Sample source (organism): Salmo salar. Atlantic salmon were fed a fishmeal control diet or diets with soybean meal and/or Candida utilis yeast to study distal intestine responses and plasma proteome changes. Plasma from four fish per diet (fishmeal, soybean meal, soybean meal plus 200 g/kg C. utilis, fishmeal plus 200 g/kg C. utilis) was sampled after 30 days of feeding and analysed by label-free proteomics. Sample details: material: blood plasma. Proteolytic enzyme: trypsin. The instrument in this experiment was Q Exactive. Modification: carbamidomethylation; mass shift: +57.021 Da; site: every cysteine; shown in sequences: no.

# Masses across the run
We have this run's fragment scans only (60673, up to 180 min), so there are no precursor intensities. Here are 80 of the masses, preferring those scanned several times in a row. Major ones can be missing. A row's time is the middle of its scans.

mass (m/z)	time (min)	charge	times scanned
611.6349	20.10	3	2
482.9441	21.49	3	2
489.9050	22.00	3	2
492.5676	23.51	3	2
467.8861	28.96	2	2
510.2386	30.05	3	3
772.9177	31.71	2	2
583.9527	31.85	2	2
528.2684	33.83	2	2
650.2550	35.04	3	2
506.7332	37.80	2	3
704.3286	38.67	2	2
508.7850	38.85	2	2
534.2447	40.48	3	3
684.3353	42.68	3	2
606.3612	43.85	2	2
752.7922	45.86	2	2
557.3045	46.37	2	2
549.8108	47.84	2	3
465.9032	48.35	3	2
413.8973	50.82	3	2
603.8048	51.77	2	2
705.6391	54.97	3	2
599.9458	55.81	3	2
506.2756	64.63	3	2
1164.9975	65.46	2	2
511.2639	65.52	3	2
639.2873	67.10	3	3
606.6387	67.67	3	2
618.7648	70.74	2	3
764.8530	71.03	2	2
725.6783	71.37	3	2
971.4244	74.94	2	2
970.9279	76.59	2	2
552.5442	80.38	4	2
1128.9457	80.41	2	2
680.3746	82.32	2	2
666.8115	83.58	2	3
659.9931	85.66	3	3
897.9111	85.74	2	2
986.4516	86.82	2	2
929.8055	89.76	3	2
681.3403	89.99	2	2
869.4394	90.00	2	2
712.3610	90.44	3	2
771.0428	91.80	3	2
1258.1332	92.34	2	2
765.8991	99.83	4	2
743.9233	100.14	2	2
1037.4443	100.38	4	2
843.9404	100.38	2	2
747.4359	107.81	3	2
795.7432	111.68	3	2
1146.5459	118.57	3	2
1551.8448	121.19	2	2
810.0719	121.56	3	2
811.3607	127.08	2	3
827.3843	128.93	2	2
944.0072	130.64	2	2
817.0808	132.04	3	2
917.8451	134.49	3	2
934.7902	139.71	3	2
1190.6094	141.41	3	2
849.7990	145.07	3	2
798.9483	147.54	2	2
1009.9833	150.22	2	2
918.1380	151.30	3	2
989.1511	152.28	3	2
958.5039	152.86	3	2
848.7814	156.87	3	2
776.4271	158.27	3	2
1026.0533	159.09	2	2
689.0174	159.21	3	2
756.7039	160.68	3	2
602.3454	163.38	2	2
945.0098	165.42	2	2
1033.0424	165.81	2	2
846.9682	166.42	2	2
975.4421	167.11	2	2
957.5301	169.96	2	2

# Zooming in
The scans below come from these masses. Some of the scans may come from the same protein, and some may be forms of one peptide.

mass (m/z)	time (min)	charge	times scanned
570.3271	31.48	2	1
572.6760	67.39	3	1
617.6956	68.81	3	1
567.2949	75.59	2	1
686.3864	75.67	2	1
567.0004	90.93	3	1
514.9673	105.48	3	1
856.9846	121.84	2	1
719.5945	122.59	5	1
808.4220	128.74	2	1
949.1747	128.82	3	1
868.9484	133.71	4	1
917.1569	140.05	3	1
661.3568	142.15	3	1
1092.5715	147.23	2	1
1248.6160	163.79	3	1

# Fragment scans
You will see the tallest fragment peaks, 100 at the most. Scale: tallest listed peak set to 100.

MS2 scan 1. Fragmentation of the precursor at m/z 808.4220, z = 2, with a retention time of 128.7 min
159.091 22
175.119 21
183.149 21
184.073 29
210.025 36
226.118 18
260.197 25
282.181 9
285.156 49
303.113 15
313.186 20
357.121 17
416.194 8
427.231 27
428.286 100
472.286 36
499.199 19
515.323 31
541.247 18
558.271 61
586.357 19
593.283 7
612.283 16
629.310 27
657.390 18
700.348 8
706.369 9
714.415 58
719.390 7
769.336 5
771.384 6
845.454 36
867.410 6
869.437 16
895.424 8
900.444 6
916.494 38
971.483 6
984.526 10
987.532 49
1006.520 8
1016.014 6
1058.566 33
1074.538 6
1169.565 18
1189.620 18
ID: [Carbamyl]-VIGNMAAAMGAASPALK
Probability: 0.90
Protein: Apolipoprotein B-100 isoform X1 (apobb.1, A0A1S3M8X5)
Assigned peaks: 428.286 y4, 558.271 b5, 714.415 y8, 987.532 y11, 285.156 internal IGN, 916.494 y10, 845.454 y9, 1058.566 y12, 515.323 y5, 629.310 b6, 427.231 b4, 260.197 y2, 313.186 b3, 586.357 y6, 1189.620 y13, 541.247 b5-17, 657.390 y7, 612.283 b6-17, 303.113 internal GNM, 282.181 internal PAL, 416.194 internal IGNM, 700.348 b7, 771.384 b8

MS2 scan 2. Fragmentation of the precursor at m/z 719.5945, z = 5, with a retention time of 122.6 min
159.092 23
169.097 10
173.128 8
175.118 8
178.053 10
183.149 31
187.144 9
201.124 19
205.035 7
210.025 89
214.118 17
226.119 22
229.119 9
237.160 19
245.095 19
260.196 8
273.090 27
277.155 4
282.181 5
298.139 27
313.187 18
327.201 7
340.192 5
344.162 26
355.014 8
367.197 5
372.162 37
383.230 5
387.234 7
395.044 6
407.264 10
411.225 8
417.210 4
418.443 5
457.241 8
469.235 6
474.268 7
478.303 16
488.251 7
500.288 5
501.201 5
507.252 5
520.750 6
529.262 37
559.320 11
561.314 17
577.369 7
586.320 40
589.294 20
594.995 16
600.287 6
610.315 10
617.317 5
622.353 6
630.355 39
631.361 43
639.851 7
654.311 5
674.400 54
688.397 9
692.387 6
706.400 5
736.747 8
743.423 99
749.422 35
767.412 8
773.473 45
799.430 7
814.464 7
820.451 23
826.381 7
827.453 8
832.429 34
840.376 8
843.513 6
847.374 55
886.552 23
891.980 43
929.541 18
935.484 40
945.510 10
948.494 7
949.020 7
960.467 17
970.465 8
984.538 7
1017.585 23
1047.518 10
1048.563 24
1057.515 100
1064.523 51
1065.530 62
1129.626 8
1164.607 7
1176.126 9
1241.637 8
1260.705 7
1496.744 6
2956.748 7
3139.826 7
ID: RVAAYLVLMKDPQPAELAQLAAALPIEEDQQAK via the M+3 peak
Probability: 0.50
Also possible: RVAAYLVLMKDPQPAELAQ[Deamidated]LAAALPIEEDQQAK via the M+2 peak (0.50)
The extra dalton could be deamidation or an isotope peak.
Protein: Apolipoprotein B-100 isoform X1 (apobb.1, A0A1S3M8X5)
Assigned peaks (best match): 1057.515 y9, 743.423 b13^2, 847.374 y7, 674.400 b6, 773.473 b7, 891.980 b16^2, 529.262 y9^2, 298.139 internal PAE, 886.552 b8, 1017.585 b9, 589.294 y5, 201.124 y2-17, 313.187 internal LAQ, 561.314 b5, 960.467 y8, 214.118 internal AAA, 594.995 b16^3, 610.315 internal PAELAQ, 457.241 y4-17, 736.747 b20^3, 1241.637 y11, 827.453 b15^2, 411.225 internal PAEL, 1260.705 b11, 474.268 y4, 387.234 b7^2, 327.201 internal LAAA, 488.251 internal LMKD, 520.750 y9-17^2, 622.353 b11-17^2, 500.288 b9-18^2, 282.181 internal ALP

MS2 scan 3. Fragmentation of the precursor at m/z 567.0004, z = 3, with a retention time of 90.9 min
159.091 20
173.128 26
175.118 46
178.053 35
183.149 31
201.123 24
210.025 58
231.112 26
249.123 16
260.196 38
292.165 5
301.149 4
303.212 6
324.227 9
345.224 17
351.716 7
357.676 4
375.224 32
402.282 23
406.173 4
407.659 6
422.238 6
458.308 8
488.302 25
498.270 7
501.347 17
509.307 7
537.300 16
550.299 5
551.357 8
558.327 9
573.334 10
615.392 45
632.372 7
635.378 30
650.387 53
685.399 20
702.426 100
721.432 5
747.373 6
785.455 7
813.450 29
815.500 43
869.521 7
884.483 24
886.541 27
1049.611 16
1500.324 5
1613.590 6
ID: [Gln->pyro-Glu]-QSKPILYALSNVVKR
Probability: 0.99
Protein: Apolipoprotein B-100 isoform X1 (apobb.1, A0A1S3M8X5)
Assigned peaks: 702.426 y6, 650.387 b6, 175.118 y1, 615.392 y5, 815.500 y7, 813.450 b7, 886.541 y8, 173.128 internal LS-28, 201.123 internal LS, 884.483 b8, 402.282 y3, 685.399 y6-17, 501.347 y4, 537.300 b5, 1049.611 y9, 573.334 y10-17^2, 324.227 internal PIL, 558.327 internal PILYA, 632.372 b6-18, 509.307 a5, 785.455 a7, 351.716 y6^2, 869.521 y8-17, 303.212 y2, 301.149 internal SNV

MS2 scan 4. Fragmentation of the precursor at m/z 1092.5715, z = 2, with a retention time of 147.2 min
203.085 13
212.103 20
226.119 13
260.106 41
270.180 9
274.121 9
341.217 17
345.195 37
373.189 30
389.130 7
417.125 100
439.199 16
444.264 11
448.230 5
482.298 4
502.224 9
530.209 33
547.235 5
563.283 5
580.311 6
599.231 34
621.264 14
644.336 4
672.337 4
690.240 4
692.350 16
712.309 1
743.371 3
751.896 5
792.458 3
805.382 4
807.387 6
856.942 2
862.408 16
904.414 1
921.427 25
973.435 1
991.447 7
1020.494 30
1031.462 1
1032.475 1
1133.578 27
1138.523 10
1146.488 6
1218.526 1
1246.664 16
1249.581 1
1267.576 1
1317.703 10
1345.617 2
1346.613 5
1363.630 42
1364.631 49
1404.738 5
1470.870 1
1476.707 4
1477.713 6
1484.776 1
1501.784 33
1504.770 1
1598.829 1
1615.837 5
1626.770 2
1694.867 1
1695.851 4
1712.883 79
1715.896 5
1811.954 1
ID: AMGLVPNPSALLVNDMLAMAR
Probability: 0.99
Protein: Apolipoprotein B-100 isoform X1 (apobb.1, A0A1S3M8X5)
Assigned peaks: 1712.883 y16, 260.106 b3, 345.195 a4, 1501.784 y14, 1020.494 y9, 373.189 b4, 1133.578 y10, 921.427 y8, 1246.664 y11, 692.350 y6, 203.085 b2, 1317.703 y12, 270.180 internal GLV, 274.121 internal AMA, 807.387 y7, 580.311 internal PNPSAL, 448.230 y4, 1404.738 y13, 1615.837 y15, 1695.851 y16-17, 482.298 internal PSALL, 856.942 y16^2, 1811.954 y17, 1484.776 y14-17, 1694.867 y16-18

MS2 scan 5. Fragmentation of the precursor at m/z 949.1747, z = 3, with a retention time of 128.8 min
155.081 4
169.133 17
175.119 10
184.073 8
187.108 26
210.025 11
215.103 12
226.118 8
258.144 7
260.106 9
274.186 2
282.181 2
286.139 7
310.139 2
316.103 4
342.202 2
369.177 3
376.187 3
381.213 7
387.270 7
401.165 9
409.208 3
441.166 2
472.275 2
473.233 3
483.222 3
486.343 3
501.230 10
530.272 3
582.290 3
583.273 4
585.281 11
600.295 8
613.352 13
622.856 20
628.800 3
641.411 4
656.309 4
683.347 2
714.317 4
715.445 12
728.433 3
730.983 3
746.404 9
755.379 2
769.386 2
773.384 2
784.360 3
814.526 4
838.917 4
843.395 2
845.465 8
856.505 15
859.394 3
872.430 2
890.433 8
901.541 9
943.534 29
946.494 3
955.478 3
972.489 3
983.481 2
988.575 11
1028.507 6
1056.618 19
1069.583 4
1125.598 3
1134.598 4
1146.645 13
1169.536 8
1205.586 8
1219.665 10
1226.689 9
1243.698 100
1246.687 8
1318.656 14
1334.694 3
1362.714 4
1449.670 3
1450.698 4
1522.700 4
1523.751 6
ID: [Gln->pyro-Glu]-QTPVPEEGREVLMQVILSGASPLQKR
Probability: 0.45
Also possible: [Gln->pyro-Glu]-QTPVPEEGREVLMQVLLSGASPLQKR (0.45)
The sequence fits with Ile and with Leu.
Protein: Apolipoprotein B-100 isoform X1 (apobb.1, A0A1S3M8X5)
Assigned peaks (best match): 943.534 y9, 1056.618 y10, 856.505 y8, 1318.656 b12, 175.119 y1, 1205.586 b11, 381.213 a4, 838.917 b15^2, 641.411 y5, 728.433 y6, 409.208 b4, 310.139 b3, 472.275 y9^2

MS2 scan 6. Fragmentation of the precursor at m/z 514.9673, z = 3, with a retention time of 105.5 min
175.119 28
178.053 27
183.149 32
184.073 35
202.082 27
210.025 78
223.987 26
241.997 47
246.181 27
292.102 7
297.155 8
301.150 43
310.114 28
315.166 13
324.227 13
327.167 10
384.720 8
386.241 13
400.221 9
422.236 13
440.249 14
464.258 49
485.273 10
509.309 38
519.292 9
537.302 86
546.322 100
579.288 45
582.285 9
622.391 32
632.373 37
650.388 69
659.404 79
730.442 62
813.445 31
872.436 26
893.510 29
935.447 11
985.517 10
Relative to scan 3, this peptide measures about 156.10 Da lighter. The peaks in common include that scan's b5, b6 and b7. Shifted by that mass: scan 3's y3 to 246.181 (y2 here), y6 to 546.322 (y5 here), y7 to 659.404 (y6 here), y8 to 730.442 (y7 here), y9 to 893.510 (y8 here).
ID: [Gln->pyro-Glu]-QSKPILYALSNVVK
Probability: 0.99
Protein: Apolipoprotein B-100 isoform X1 (apobb.1, A0A1S3M8X5)
Assigned peaks: 546.322 y5, 537.302 b5, 659.404 y6, 650.388 b6, 730.442 y7, 301.150 internal SNV, 509.309 a5, 632.373 b6-18, 184.073 internal SN-18, 622.391 a6, 813.445 b7, 893.510 y8, 246.181 y2, 202.082 internal SN, 315.166 internal LSN, 324.227 internal PIL, 327.167 b3, 400.221 internal SNVV, 519.292 b5-18, 297.155 internal LSN-18

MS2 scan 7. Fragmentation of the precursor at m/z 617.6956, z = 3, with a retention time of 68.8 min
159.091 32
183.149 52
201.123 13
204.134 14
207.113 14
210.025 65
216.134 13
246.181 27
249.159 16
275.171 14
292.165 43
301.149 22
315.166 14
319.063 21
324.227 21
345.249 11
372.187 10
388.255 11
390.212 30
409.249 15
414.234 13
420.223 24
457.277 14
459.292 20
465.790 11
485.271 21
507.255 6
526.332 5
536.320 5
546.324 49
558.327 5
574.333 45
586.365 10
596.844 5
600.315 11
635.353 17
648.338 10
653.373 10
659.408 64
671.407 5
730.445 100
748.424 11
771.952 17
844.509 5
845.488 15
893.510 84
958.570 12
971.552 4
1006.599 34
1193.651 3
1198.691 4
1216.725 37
Against scan 6, the neutral mass is about 308.18 Da heavier. Shared peaks include that scan's y2, y5, y6, y7 and y8. Shifted by that mass: that scan's b3 to 635.353 (b5 here), b5 to 845.488 (b7 here), b6 to 958.570 (b8 here).
ID: YKQSKPILYALSNVVK
Probability: 0.99
Protein: Apolipoprotein B-100 isoform X1 (apobb.1, A0A1S3M8X5)
Assigned peaks: 730.445 y7, 893.510 y8, 659.408 y6, 546.324 y5, 292.165 b2, 1216.725 y11, 1006.599 y9, 246.181 y2, 420.223 b3, 301.149 internal SNV, 324.227 internal PIL, 459.292 y4, 771.952 y14-17^2, 635.353 b5, 845.488 b7, 315.166 internal LSN, 216.134 internal SK, 201.123 internal LS, 414.234 internal LSNV, 958.570 b8, 345.249 y3, 507.255 b4, 558.327 internal PILYA, 844.509 y15^2, 596.844 b10^2

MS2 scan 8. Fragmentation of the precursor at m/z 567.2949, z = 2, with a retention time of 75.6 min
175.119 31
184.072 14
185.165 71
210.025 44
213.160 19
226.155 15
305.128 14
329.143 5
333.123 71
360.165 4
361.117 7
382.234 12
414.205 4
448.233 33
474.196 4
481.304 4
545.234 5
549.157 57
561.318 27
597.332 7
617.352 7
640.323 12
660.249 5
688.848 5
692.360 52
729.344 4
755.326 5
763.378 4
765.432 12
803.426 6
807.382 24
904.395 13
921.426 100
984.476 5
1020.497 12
Relative to scan 4, this peptide measures about 1050.55 Da lighter. Shared peaks include that scan's y4, y6, y7, y8 and y9.
ID: LVNDMLAMAR
Probability: 0.99
Protein: Apolipoprotein B-100 isoform X1 (apobb.1, A0A1S3M8X5)
Assigned peaks: 921.426 y8, 185.165 a2, 692.360 y6, 448.233 y4, 175.119 y1, 561.318 y5, 807.382 y7, 213.160 b2, 904.395 y8-17, 1020.497 y9, 361.117 internal NDM, 329.143 internal VND

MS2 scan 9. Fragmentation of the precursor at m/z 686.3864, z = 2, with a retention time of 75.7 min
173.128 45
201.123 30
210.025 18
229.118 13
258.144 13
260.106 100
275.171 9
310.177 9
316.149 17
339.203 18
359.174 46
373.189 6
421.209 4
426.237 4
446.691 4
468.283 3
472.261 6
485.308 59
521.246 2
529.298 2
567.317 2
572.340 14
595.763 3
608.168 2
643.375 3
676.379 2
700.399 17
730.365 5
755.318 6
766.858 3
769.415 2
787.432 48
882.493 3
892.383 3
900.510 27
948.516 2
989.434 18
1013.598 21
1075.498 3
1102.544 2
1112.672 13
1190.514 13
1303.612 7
ID: MQVILSGASPLQK
Probability: 0.50
Also possible: MQVLLSGASPLQK (0.50)
The sequence fits with Ile and with Leu.
Protein: Apolipoprotein B-100 isoform X1 (apobb.1, A0A1S3M8X5)
Assigned peaks (best match): 260.106 b2, 485.308 y4, 787.432 y8, 359.174 b3, 173.128 internal LS-28, 201.123 internal LS, 900.510 y9, 1013.598 y10, 339.203 internal PLQ, 700.399 y7, 572.340 y5, 258.144 y2-17, 1112.672 y11, 275.171 y2, 472.261 b4, 426.237 internal SPLQ, 468.283 y4-17, 643.375 y6, 769.415 y8-18

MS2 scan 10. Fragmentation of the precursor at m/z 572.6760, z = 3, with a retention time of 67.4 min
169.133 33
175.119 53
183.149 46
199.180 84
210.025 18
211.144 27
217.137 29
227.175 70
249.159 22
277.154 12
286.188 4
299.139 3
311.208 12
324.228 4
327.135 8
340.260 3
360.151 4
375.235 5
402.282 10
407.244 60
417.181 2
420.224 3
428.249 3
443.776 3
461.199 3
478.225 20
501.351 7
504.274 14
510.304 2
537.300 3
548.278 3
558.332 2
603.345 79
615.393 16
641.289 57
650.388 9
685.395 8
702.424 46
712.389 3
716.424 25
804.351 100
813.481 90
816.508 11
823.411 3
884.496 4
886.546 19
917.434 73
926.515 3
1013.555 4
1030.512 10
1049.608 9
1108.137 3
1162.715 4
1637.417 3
Against scan 3, this peptide measures about 17.03 Da heavier. Shared peaks include that scan's y1, y3, y4, y5, y6, y8 and y9.
ID: QSKPILYALSNVVKR
Probability: 0.99
Protein: Apolipoprotein B-100 isoform X1 (apobb.1, A0A1S3M8X5)
Assigned peaks: 175.119 y1, 702.424 y6, 886.546 y8, 615.393 y5, 402.282 y3, 1049.608 y9, 650.388 b6-17, 685.395 y6-17, 501.351 y4, 286.188 y2-17, 537.300 b5-17, 443.776 y8^2

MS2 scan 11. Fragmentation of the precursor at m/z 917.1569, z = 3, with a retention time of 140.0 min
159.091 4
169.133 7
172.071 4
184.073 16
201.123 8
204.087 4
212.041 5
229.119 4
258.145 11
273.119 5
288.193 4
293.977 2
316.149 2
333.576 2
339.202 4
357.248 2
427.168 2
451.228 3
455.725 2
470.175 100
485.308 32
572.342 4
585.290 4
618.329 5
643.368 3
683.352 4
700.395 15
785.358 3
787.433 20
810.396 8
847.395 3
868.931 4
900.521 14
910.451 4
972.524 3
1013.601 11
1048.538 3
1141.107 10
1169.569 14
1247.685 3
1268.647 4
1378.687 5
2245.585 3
ID: [Carbamyl]-QTPVPEEGREVLMQVILSGASPLQK
Probability: 0.20
Also possible: [Carbamyl]-QTPVPEEGREVLMQVLLSGASPLQK (0.20)
The sequence fits with Ile and with Leu.
Protein: Apolipoprotein B-100 isoform X1 (apobb.1, A0A1S3M8X5), if the peptide is right
Assigned peaks (best match): 485.308 y4, 787.433 y8, 700.395 y7, 900.521 y9, 1013.601 y10, 258.145 y2-17, 1141.107 y21^2, 201.123 internal LS, 810.396 b14-18^2, 1378.687 b12, 273.119 b2, 339.202 internal PLQ, 172.071 b1, 229.119 internal EV, 868.931 b15^2, 572.342 y5, 451.228 b4-18, 643.368 y6

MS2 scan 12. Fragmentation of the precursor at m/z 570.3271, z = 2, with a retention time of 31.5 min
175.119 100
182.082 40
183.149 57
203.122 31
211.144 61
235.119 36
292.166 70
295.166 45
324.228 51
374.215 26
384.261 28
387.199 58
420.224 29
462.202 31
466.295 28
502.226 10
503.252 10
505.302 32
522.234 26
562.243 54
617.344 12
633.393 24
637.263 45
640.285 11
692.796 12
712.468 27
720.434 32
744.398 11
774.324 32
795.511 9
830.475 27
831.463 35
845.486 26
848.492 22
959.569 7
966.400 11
Against scan 7, the neutral mass is about 711.43 Da lighter. The peaks in common include scan 7's b2, b3 and b7. Moved by the same mass: that scan's y8 to 182.082 (y1 here), y9 to 295.166 (y2 here), y11 to 505.302 (y4 here).
ID: YKQSKPILY
Probability: 0.99
Protein: Apolipoprotein B-100 isoform X1 (apobb.1, A0A1S3M8X5)
Assigned peaks: 292.166 b2, 324.228 internal PIL, 295.166 y2, 182.082 y1, 831.463 y7-17, 505.302 y4, 720.434 y6, 420.224 b3, 830.475 y7-18, 845.486 b7, 633.393 y5, 848.492 y7, 617.344 b5-18, 959.569 y8-17

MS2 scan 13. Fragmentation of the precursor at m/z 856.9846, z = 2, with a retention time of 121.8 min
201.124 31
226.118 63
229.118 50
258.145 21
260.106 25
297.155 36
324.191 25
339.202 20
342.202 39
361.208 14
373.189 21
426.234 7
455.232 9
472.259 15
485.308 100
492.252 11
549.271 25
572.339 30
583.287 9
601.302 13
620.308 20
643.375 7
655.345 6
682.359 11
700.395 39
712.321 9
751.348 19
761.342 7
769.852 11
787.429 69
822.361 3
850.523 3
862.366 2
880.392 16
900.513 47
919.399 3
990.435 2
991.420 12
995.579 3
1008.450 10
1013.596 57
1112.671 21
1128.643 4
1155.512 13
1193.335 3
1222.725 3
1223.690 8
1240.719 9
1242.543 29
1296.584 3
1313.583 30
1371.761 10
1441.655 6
ID: EVLMQVILSGASPLQK
Probability: 0.50
Also possible: EVLMQVLLSGASPLQK (0.50)
The sequence fits with Ile and with Leu.
Protein: Apolipoprotein B-100 isoform X1 (apobb.1, A0A1S3M8X5)
Assigned peaks (best match): 485.308 y4, 787.429 y8, 1013.596 y10, 229.118 b2, 900.513 y9, 700.395 y7, 342.202 b3, 201.124 a2, 572.339 y5, 260.106 internal MQ, 324.191 b3-18, 1112.671 y11, 373.189 internal LMQ, 258.145 y2-17, 339.202 internal PLQ, 472.259 internal VLMQ, 601.302 b5, 682.359 b6-18, 1371.761 y13, 1240.719 y12, 455.232 b4-18, 583.287 b5-18, 1223.690 y12-17, 426.234 internal SPLQ, 643.375 y6, 1222.725 y12-18

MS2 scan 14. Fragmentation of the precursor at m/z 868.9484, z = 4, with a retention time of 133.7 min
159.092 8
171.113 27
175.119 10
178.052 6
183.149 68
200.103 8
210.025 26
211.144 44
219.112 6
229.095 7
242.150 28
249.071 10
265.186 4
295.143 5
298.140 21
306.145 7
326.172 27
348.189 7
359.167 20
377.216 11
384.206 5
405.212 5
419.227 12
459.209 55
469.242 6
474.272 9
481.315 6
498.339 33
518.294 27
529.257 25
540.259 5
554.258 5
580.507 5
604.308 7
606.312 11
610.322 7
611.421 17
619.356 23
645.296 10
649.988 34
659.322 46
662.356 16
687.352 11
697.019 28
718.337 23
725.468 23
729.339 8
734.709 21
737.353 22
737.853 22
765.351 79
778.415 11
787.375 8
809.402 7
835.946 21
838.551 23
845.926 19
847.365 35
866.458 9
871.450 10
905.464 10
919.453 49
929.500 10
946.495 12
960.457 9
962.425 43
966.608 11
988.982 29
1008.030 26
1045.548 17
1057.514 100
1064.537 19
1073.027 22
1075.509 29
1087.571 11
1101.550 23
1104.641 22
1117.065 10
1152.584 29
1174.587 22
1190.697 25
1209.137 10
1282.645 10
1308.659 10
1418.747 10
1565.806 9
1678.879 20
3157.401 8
ID: VAAYLVLMKDPQPAELAQLAAALPIEEDQQAK with a calcium ion in place of two protons (+37.947 Da) (unlocalised)
Probability: 0.40
Protein: Apolipoprotein B-100 isoform X1 (apobb.1, A0A1S3M8X5), if the peptide is right
Assigned peaks: 1057.514 y9, 847.365 y7, 988.982 b18^2, 1152.584 y10-18, 242.150 b3, 171.113 b2, 518.294 b5, 529.257 y9^2, 1101.550 y30^3, 718.337 y6, 298.140 internal PAE, 1678.879 y16-17, 1045.548 b19^2, 419.227 internal AAYL, 377.216 a4, 871.450 y24^3, 960.457 y8, 474.272 y4, 306.145 internal AAY, 610.322 internal PAELAQ, 348.189 internal AYL, 405.212 b4

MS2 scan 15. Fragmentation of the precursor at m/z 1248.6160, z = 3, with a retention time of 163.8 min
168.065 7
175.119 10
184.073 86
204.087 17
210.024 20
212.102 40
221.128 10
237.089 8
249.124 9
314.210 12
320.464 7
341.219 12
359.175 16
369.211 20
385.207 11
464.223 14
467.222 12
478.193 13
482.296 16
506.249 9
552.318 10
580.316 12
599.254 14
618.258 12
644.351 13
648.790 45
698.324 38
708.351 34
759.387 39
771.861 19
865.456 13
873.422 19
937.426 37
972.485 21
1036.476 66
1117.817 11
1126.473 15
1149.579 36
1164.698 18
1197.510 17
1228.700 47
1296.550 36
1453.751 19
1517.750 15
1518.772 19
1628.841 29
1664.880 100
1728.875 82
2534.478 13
ID: TFDNSAFEVDAVVFAMGLVPNPSALLVNDMLAM[Oxidation]AR via the M+2 peak
Probability: 0.85
Protein: Apolipoprotein B-100 isoform X1 (apobb.1, A0A1S3M8X5)
Assigned peaks: 1664.880 y16-64, 1728.875 y16, 1036.476 y9, 759.387 y14^2, 937.426 y8, 1149.579 y10, 1296.550 b12, 708.351 y6, 972.485 y9-64, 369.211 internal PSAL, 873.422 y8-64, 1197.510 b11, 482.296 internal PSALL, 1126.473 b10, 464.223 y4, 478.193 b4, 644.351 y6-64, 467.222 internal PNPSA, 618.258 b6-18, 385.207 internal VDAV, 175.119 y1, 221.128 a2, 249.124 b2

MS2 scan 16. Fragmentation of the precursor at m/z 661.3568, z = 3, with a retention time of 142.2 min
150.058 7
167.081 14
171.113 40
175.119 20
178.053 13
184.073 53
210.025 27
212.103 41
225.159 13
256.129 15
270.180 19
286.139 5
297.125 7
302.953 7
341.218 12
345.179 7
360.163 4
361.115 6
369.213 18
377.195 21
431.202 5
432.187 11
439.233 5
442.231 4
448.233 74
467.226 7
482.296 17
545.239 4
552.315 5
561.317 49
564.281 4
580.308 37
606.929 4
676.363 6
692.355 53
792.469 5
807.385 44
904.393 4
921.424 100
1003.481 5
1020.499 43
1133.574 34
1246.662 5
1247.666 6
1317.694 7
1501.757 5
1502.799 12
Relative to scan 4, this peptide measures about 202.08 Da lighter. The peaks in common include that scan's y4, y6, y7, y8, y9, y10, y11 and y12. Shifted by that mass: scan 4's b4 to 171.113 (b2 here).
ID: GLVPNPSALLVNDMLAMAR
Probability: 0.99
Protein: Apolipoprotein B-100 isoform X1 (apobb.1, A0A1S3M8X5)
Assigned peaks: 921.424 y8, 448.233 y4, 692.355 y6, 561.317 y5, 807.385 y7, 1020.499 y9, 212.103 internal PN, 171.113 b2, 580.308 internal PNPSAL, 1133.574 y10, 377.195 y3, 175.119 y1, 270.180 b3, 369.213 internal PSAL, 482.296 internal PSALL, 256.129 internal PSA, 1317.694 y12, 467.226 internal PNPSA, 361.115 internal NDM, 1247.666 y11 isotope, 1246.662 y11, 431.202 y4-17, 904.393 y8-17, 442.231 internal LVND

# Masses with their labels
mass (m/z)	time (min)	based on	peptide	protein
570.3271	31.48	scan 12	YKQSKPILY	apobb.1
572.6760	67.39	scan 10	QSKPILYALSNVVKR	apobb.1
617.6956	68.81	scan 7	YKQSKPILYALSNVVK	apobb.1
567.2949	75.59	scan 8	LVNDMLAMAR	apobb.1
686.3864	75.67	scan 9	MQVILSGASPLQK (I or L uncertain)	apobb.1
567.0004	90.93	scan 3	[Gln->pyro-Glu]-QSKPILYALSNVVKR	apobb.1
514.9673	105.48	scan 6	[Gln->pyro-Glu]-QSKPILYALSNVVK	apobb.1
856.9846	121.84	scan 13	EVLMQVILSGASPLQK (I or L uncertain)	apobb.1
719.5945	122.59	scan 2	RVAAYLVLMKDPQPAELAQLAAALPIEEDQQAK via the M+3 peak (uncertain)	apobb.1
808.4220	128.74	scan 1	[Carbamyl]-VIGNMAAAMGAASPALK	apobb.1
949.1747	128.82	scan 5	[Gln->pyro-Glu]-QTPVPEEGREVLMQVILSGASPLQKR (I or L uncertain)	apobb.1
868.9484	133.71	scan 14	VAAYLVLMKDPQPAELAQLAAALPIEEDQQAK with a calcium ion in place of two protons (+37.947 Da) (unlocalised) (only a guess)	apobb.1, if the peptide is right
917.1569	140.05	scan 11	[Carbamyl]-QTPVPEEGREVLMQVILSGASPLQK (only a guess)	apobb.1, if the peptide is right
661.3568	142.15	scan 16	GLVPNPSALLVNDMLAMAR	apobb.1
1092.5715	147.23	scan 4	AMGLVPNPSALLVNDMLAMAR	apobb.1
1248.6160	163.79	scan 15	TFDNSAFEVDAVVFAMGLVPNPSALLVNDMLAM[Oxidation]AR via the M+2 peak	apobb.1

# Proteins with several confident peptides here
- Scans 1, 2, 3, 4, 5, 6, 7, 8, 9, 10, 12, 13, 15 and 16: 13 peptides of Apolipoprotein B-100 isoform X1 (apobb.1, A0A1S3M8X5). These scans cover residues 386-437, 476-492 and 518-575 of its 3630 residues. Scans 11 and 14 may belong here too.